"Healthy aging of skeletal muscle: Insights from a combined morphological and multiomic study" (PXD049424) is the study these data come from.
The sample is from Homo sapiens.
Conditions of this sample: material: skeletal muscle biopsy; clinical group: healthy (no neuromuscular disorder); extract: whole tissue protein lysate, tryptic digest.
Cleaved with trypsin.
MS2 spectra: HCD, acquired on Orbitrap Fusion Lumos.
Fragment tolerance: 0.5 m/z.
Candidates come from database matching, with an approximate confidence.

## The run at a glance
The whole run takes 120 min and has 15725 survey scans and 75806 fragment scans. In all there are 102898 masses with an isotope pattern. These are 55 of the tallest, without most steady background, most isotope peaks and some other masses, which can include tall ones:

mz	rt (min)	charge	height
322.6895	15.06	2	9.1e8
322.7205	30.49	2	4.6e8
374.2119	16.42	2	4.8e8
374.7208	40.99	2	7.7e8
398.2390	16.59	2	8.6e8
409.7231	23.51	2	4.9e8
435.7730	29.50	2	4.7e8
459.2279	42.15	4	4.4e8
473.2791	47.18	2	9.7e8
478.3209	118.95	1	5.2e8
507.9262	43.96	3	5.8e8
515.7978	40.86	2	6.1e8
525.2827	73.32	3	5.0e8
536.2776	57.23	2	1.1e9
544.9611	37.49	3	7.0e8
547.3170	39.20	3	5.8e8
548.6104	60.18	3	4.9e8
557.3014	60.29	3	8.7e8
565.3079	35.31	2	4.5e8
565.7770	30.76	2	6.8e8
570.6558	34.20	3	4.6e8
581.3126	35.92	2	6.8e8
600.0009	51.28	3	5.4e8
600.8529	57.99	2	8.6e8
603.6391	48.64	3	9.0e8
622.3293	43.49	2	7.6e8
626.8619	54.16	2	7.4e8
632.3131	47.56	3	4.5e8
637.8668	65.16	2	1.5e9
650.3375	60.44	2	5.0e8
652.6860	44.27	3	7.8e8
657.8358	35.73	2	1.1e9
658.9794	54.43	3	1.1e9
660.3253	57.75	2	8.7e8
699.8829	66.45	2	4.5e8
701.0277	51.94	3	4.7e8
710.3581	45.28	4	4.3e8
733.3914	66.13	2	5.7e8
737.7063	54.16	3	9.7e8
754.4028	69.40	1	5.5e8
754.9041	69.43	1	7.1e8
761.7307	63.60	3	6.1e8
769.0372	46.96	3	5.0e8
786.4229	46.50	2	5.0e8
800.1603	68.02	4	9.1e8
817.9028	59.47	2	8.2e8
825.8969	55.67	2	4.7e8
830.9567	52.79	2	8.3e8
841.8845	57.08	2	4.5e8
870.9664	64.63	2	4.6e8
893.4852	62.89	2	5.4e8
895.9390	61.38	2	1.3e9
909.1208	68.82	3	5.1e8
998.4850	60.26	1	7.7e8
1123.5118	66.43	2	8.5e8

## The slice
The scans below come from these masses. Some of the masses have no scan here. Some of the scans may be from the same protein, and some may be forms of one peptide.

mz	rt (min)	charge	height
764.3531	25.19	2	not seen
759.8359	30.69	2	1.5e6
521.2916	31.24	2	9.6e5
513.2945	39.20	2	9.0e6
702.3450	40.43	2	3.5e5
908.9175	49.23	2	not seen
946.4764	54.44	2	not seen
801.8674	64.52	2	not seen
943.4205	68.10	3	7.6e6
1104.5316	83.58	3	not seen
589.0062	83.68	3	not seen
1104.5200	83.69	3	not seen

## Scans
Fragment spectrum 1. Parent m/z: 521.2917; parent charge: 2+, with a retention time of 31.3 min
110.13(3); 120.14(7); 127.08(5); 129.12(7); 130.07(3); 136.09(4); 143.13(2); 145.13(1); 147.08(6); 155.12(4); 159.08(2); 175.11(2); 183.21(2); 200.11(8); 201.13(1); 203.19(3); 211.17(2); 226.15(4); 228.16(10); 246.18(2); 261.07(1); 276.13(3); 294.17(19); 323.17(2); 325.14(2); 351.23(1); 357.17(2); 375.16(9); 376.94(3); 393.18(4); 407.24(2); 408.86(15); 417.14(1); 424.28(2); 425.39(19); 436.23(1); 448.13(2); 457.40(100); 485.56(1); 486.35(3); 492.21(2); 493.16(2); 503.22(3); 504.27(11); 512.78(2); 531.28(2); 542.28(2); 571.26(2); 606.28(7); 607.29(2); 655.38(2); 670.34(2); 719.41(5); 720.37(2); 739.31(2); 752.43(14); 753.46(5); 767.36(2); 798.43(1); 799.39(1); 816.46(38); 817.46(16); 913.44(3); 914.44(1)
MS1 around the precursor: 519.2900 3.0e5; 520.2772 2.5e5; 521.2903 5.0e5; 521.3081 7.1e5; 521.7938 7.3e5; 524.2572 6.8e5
Fragment ions:
147.08	y1 +K
246.18	y2 +V
393.18	y3 +M[+15.9949]
492.21	y4 +V
606.28	y5 +N
719.41	y6 +I
816.46	y7 +P
408.86	y7^2+
913.44	y8 +P
457.40	y8^2+
226.15	b3 +AGP
436.23	b5 +PI
228.16	y2-18
375.16	y3-18
607.29	y5 isotope
720.37	y6 isotope
817.46	y7 isotope
914.44	y8 isotope
Top hit: AGPPINVM[+15.9949]VK, secure

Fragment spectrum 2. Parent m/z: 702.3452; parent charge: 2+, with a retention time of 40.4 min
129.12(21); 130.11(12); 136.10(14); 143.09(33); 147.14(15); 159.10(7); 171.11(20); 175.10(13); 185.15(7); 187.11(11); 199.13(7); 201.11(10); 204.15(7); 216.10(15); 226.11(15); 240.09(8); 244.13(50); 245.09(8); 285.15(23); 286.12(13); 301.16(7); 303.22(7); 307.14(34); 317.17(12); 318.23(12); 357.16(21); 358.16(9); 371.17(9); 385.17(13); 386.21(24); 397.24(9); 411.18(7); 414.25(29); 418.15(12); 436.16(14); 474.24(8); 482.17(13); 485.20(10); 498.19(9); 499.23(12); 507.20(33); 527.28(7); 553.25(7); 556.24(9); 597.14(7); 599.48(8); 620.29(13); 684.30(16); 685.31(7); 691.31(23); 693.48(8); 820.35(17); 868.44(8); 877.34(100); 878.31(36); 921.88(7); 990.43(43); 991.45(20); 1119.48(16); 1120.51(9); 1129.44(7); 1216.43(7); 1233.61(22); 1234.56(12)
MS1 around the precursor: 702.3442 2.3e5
Fragment ions:
147.14	y1 +K
307.14	y2 +C[+57.0215]
436.16	y3 +E
507.20	y4 +A
620.29	y5 +L
691.31	y6 +A
820.35	y7 +E
411.18	y7^2+
877.34	y8 +G
990.43	y9 +L
1119.48	y10 +E
1233.61	y11 +N
171.11	b2 +AV
285.15	b3 +N
414.25	b4 +E
527.28	b5 +L
129.12	y1-18
418.15	y3-18
1216.43	y11-17
397.24	b4-17
143.09	a2
386.21	a4
499.23	a5
693.48	precursor-18^2+
878.31	y8 isotope
991.45	y9 isotope
1120.51	y10 isotope
1234.56	y11 isotope
Top hit: AVNELGEALAEC[+57.0215]K, secure

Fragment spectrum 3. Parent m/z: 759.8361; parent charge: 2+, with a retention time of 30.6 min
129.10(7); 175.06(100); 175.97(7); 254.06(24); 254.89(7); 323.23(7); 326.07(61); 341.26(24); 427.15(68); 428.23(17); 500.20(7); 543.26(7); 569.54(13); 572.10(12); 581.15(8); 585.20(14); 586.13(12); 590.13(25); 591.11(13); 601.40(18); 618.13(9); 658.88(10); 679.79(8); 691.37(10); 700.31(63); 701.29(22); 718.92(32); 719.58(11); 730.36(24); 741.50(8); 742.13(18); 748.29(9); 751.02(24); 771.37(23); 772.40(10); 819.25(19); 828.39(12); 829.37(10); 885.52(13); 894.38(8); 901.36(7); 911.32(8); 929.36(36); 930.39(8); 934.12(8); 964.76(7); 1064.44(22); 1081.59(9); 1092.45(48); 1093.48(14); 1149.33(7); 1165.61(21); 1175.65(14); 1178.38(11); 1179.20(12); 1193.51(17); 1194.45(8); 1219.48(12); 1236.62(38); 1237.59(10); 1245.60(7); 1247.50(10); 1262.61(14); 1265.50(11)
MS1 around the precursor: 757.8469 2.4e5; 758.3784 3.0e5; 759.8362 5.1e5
Fragment ions:
175.06	y1 +R
326.07	y2 +C[+47.9847]
427.15	y3 +T
590.13	y4 +Y
748.29	y6 +GT
819.25	y7 +A
1178.38	y10 +PFD
1265.50	y11 +S
254.06	b2 +RP
341.26	b3 +S
585.20	b5 +PF
700.31	b6 +D
771.37	b7 +A
828.39	b8 +G
929.36	b9 +T
1092.45	b10 +Y
1193.51	b11 +T
572.10	y4-18
323.23	b3-18
911.32	b9-18
129.10	a1
901.36	a9
1064.44	a10 or y9-17
751.02	precursor-18^2+
428.23	y3 isotope
701.29	b6 isotope
772.40	b7 isotope
930.39	b9 isotope
1093.48	b10 isotope
1194.45	b11 isotope
Top hit: RPSPFDAGTYTC[+47.9847]R, probable

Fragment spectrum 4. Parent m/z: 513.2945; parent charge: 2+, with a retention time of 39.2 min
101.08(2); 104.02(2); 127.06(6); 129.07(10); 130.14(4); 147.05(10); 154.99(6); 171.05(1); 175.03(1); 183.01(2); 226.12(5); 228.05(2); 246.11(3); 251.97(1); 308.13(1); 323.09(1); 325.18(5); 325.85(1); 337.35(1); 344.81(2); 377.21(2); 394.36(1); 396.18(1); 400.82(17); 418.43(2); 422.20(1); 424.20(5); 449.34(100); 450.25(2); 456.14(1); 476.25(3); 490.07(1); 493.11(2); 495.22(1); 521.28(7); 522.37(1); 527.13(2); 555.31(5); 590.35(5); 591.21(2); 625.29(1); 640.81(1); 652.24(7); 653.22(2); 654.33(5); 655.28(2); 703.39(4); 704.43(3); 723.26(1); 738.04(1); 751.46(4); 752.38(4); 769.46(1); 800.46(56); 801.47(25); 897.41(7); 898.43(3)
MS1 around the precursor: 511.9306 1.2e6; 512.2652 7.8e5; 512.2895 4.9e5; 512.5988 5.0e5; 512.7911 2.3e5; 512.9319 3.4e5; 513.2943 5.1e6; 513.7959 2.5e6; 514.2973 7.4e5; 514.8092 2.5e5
Relative to scan 1, this peptide measures about 15.99 Da lighter. Shared peaks include scan 1's b3, y1 and y2. Shifted by that mass, divided by the ion's charge: that scan's y4 to 476.25, y5 to 590.35, y6 to 703.39, y7 to 800.46, y7^2+ to 400.82.
Fragment ions:
147.05	y1 +K
246.11	y2 +V
476.25	y4 +VM
590.35	y5 +N
703.39	y6 +I
800.46	y7 +P
400.82	y7^2+
897.41	y8 +P
449.34	y8^2+
129.07	b2 +AG
226.12	b3 +P
752.38	a8
591.21	y5 isotope
801.47	y7 isotope
898.43	y8 isotope
Top hit: AGPPINVMVK, secure

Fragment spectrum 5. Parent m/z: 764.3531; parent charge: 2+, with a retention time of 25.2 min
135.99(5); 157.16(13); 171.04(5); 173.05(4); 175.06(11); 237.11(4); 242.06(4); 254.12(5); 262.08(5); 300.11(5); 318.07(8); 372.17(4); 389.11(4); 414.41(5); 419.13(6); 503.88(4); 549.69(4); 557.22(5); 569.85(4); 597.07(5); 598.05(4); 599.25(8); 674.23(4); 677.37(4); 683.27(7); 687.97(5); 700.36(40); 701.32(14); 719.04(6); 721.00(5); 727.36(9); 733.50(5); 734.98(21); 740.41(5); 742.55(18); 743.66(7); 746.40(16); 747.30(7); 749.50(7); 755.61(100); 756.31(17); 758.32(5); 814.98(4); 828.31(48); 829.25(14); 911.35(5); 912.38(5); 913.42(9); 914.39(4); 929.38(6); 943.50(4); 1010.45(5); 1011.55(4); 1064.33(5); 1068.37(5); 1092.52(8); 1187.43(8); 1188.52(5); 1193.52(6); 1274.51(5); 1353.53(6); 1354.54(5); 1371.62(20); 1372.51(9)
Compared with scan 3, the neutral mass is about 9.03 Da heavier. The peaks in common include scan 3's b2, b9, b10, b11 and y1. Moved by the same mass: scan 3's y4 to 599.25, y7 to 828.31, y10 to 1187.43, y11 to 1274.51.
Fragment ions:
175.06	y1 +R
599.25	y4 +YTC[+57.0215]
828.31	y7 +AGT
943.50	y8 +D
1187.43	y10 +PF
1274.51	y11 +S
1371.62	y12 +P
254.12	b2 +RP
929.38	b9
1092.52	b10 +Y
1193.52	b11 +T
157.16	y1-18
318.07	y2-17
419.13	y3-17
237.11	b2-17
911.35	b9-18
557.22	a5
700.36	b6 or y5
755.61	precursor-18^2+
756.31	precursor-17^2+
135.99	Imm-Y
829.25	y7 isotope
1188.52	y10 isotope
1372.51	y12 isotope
Top hit: RPSPFDAGTYTC[+57.0215]R, secure

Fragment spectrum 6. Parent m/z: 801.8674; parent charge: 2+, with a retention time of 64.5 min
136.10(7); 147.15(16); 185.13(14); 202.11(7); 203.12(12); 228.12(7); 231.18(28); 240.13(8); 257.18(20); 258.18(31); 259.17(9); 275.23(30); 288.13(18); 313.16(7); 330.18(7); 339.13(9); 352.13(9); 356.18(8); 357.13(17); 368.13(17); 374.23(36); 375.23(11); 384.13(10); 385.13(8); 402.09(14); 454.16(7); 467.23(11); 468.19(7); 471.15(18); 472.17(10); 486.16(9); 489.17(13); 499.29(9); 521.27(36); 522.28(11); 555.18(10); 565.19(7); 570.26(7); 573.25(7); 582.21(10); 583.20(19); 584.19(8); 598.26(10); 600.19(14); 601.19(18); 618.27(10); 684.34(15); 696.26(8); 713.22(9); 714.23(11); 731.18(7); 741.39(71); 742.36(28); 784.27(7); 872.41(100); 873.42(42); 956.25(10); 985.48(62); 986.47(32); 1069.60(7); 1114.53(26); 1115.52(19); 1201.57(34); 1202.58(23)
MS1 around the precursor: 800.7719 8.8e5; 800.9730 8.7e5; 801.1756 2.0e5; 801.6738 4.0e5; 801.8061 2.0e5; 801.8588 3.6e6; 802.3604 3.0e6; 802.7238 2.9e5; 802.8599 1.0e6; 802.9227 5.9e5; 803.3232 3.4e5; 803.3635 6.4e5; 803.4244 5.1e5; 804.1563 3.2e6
Fragment ions:
147.15	y1 +K
275.23	y2 +Q
374.23	y3 +V
521.27	y4 +F
684.34	y5 +Y
741.39	y6 +G
872.41	y7 +M
985.48	y8 +I
1114.53	y9 +E
1201.57	y10 +S
231.18	b2 +DD
288.13	b3 +G
402.09	b4 +N
489.17	b5 +S
618.27	b6 +E
731.18	b7 +I
257.18	y2-18
258.18	y2-17
356.18	y3-18
357.13	y3-17
384.13	b4-18
471.15	b5-18
600.19	b6-18
601.19	b6-17
713.22	b7-18
714.23	b7-17
203.12	a2
136.10	Imm-Y
375.23	y3 isotope
522.28	y4 isotope
742.36	y6 isotope
873.42	y7 isotope
986.47	y8 isotope
1115.52	y9 isotope
1202.58	y10 isotope
Top hit: DDGNSEIMGYFVQK, probable

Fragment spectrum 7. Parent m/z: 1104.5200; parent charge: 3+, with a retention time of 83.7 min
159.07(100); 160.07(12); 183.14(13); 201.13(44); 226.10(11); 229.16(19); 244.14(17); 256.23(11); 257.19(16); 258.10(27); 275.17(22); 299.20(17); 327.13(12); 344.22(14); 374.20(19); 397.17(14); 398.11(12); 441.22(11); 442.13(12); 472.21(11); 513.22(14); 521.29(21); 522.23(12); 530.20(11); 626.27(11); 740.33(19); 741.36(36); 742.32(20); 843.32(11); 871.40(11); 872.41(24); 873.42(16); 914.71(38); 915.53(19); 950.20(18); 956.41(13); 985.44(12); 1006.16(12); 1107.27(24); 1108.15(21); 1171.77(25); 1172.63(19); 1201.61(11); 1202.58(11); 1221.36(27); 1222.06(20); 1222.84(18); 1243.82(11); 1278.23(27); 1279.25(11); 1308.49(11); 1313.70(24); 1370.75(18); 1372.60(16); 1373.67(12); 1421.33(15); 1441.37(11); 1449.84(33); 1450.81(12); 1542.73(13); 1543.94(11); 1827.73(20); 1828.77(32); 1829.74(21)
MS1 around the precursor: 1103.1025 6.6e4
Relative to scan 6, this peptide measures about 1708.82 Da heavier. The peaks in common include that scan's y2, y3, y4, y6, y7, y8 and y10.
Fragment ions:
275.17	y2 +QK
374.20	y3 +V
521.29	y4 +F
741.36	y6 +GY
872.41	y7 +M
985.44	y8 +I
1201.61	y10 +SE
1372.60	y12 +GN
1827.73	y16
914.71	y16^2+
950.20	y17^2+ +A
1107.27	y19^2+ +WQ
1171.77	y20^2+ +E
1221.36	y21^2+ +V
229.16	b2 +EV
472.21	b4 +WG
344.22	b6^2+ +TN
871.40	b8 +AL
257.19	y2-18
258.10	y2-17
397.17	b3-18
740.33	b7-18
201.13	a2
159.07	Imm-W
742.32	y6 isotope
873.42	y7 isotope
1373.67	y12 isotope
Top hit: EVWGTNALVEWQAPKDDGNSEIMGYFVQK, probable

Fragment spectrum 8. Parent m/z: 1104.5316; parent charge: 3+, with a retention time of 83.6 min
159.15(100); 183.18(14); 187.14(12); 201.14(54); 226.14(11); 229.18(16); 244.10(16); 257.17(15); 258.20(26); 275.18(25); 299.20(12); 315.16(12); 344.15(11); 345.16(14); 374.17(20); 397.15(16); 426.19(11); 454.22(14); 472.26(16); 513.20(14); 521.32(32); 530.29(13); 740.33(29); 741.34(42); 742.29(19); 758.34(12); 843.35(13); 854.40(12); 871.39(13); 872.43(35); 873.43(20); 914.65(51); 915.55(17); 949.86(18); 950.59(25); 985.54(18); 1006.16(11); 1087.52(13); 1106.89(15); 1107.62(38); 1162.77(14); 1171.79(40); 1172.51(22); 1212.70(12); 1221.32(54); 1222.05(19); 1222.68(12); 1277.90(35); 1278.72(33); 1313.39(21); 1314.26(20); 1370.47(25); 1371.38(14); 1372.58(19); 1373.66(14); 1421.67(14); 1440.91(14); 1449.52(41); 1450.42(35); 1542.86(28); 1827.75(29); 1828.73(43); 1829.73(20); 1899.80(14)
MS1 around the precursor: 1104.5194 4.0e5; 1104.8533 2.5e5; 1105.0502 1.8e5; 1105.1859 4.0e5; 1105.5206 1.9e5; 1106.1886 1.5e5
The same precursor as scan 7 and at about the same time. The peaks in common include scan 7's y8, y12, y16, y16^2+, y17^2+, y19^2+, y20^2+ and y21^2+.
Fragment ions:
275.18	y2 +QK
374.17	y3 +V
521.32	y4 +F
741.34	y6 +GY
872.43	y7 +M
985.54	y8 +I
1372.58	y12
1827.75	y16
914.65	y16^2+
949.86	y17^2+ +A
1106.89	y19^2+ +WQ
1171.79	y20^2+ +E
1221.32	y21^2+ +V
1277.90	y22^2+ +L
1313.39	y23^2+ +A
1370.47	y24^2+ +N
1449.52	y26^2+ +GT
229.18	b2 +EV
472.26	b4 +WG
344.15	b6^2+ +TN
758.34	b7 +A
871.39	b8 +L
257.17	y2-18
258.20	y2-17
1162.77	y20-18^2+
397.15	b3-18
454.22	b4-18
740.33	b7-18
201.14	a2
854.40	b8-17 or y7-18
159.15	Imm-W
742.29	y6 isotope
873.43	y7 isotope
1373.66	y12 isotope
Top hit: EVWGTNALVEWQAPKDDGNSEIMGYFVQK, secure

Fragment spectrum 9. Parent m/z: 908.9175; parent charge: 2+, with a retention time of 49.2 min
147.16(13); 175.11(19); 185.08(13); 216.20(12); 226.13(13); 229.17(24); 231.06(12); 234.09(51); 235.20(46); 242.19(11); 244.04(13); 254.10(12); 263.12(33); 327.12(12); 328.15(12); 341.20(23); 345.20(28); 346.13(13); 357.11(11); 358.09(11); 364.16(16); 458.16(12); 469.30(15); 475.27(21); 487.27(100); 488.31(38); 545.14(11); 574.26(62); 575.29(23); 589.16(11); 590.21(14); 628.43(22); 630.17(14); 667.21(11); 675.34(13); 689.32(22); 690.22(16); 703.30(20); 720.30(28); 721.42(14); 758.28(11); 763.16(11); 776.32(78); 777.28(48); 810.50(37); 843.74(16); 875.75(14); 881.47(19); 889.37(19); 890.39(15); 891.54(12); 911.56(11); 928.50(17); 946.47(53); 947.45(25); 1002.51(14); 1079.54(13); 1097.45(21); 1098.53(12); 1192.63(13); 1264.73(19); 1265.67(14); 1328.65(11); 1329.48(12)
Fragment ions:
147.16	y1 +K
234.09	y2 +S
487.27	y5 +PGV
574.26	y6 +S
689.32	y7 +D
776.32	y8 +S
889.37	y9 +L
946.47	y10 +G
1097.45	y11 +C[+47.9847]
263.12	b2 +VY
364.16	b3 +T
720.30	b6 +ENI
475.27	b4-18
589.16	b5-18
590.21	b5-17
703.30	b6-17
488.31	y5 isotope
575.29	y6 isotope
721.42	b6 isotope
777.28	y8 isotope
947.45	y10 isotope
1098.53	y11 isotope
Top hit: VYTENIC[+47.9847]GLSDSPGVSK, probable

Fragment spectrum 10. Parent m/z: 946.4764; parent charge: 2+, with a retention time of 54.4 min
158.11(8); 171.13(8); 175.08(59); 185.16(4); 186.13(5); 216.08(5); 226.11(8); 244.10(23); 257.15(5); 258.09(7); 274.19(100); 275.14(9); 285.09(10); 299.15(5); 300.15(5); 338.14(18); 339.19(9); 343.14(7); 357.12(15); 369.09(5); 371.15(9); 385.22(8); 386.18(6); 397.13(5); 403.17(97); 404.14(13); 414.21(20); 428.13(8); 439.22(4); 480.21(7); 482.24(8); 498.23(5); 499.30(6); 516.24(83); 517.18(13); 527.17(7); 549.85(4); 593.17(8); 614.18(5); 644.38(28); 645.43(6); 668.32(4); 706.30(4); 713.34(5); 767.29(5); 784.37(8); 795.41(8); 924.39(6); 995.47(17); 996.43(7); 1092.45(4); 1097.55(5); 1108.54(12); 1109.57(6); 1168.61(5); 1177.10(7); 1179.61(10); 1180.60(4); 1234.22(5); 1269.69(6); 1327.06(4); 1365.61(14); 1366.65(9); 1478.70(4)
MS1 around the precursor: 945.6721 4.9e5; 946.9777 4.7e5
Compared with scan 2, this peptide measures about 488.26 Da heavier. The peaks in common include that scan's b2, b3, b4 and b5. Moved by the same mass: scan 2's y2 to 795.41 (y6 here), y3 to 924.39 (y7 here), y4 to 995.47 (y8 here), y5 to 1108.54 (y9 here), y6 to 1179.61 (y10 here).
Fragment ions:
175.08	y1 +R
274.19	y2 +V
403.17	y3 +E
516.24	y4 +L
644.38	y5 +K
795.41	y6 +C[+47.9847]
924.39	y7 +E
995.47	y8 +A
1108.54	y9 +L
1179.61	y10 +A
1365.61	y12 +GE
1478.70	y13 +L
171.13	b2 +AV
285.09	b3 +N
414.21	b4 +E
527.17	b5 +L
713.34	b7 +GE
784.37	b8 +A
1097.55	b11 +LAE
158.11	y1-17
385.22	y3-18
397.13	b4-17
767.29	b8-17
404.14	y3 isotope
517.18	y4 isotope
645.43	y5 isotope
996.43	y8 isotope
1109.57	y9 isotope
1180.60	y10 isotope
1366.65	y12 isotope
Top hit: AVNELGEALAEC[+47.9847]KLEVR, probable

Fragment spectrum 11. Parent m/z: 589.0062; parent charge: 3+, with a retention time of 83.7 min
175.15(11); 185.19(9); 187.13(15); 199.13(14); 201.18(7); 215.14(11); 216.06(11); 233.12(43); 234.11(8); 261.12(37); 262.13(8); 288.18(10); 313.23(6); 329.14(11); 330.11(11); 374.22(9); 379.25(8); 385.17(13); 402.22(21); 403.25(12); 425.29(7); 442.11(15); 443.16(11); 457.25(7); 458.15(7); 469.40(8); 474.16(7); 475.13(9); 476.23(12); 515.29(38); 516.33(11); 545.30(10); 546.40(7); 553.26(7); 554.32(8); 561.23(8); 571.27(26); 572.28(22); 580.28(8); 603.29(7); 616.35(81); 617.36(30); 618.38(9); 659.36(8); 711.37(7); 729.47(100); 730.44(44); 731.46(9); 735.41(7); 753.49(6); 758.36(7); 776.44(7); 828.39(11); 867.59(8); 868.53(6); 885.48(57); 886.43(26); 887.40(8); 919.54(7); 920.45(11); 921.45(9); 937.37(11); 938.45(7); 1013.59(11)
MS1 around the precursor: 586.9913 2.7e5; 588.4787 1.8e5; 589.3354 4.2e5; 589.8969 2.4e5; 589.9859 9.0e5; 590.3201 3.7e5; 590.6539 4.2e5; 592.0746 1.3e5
Fragment ions:
175.15	y1 +R
288.18	y2 +I
402.22	y3 +N
515.29	y4 +L
616.35	y5 +T
729.47	y6 +L
828.39	y7 +V
885.48	y8 +G
1013.59	y9 +Q
261.12	b2 +FL
374.22	b3 +I
475.13	b4 +T
937.37	b8
469.40	b8^2+
385.17	y3-17
711.37	y6-18
457.25	b4-18
571.27	b5-18
735.41	b6-17
920.45	b8-17
233.12	a2
516.33	y4 isotope
617.36	y5 isotope
730.44	y6 isotope
886.43	y8 isotope
938.45	b8 isotope
Top hit: FLITNYQGVLTLNIR, secure

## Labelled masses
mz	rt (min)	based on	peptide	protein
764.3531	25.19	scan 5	RPSPFDAGTYTC[+57.0215]R	MYBPC2
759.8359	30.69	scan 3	RPSPFDAGTYTC[+47.9847]R	MYBPC2
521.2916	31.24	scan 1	AGPPINVM[+15.9949]VK	MYBPC2
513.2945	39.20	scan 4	AGPPINVMVK	MYBPC2
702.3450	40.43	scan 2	AVNELGEALAEC[+57.0215]K	MYBPC2
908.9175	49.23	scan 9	VYTENIC[+47.9847]GLSDSPGVSK	MYBPC2
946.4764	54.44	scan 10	AVNELGEALAEC[+47.9847]KLEVR	MYBPC2
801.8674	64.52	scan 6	DDGNSEIMGYFVQK	MYBPC2
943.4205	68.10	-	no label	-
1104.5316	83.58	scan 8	EVWGTNALVEWQAPKDDGNSEIMGYFVQK	MYBPC2
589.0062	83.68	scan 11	FLITNYQGVLTLNIR	MYBPC2
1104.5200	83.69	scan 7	EVWGTNALVEWQAPKDDGNSEIMGYFVQK	MYBPC2

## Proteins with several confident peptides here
- Scans 1, 2, 3, 4, 5, 6, 7, 8, 9, 10 and 11: 8 peptides of Myosin-binding protein C, fast-type (MYBPC2, Q14324). These scans cover residues 933-971, 1006-1022 and 1094-1138 of its 1141 residues.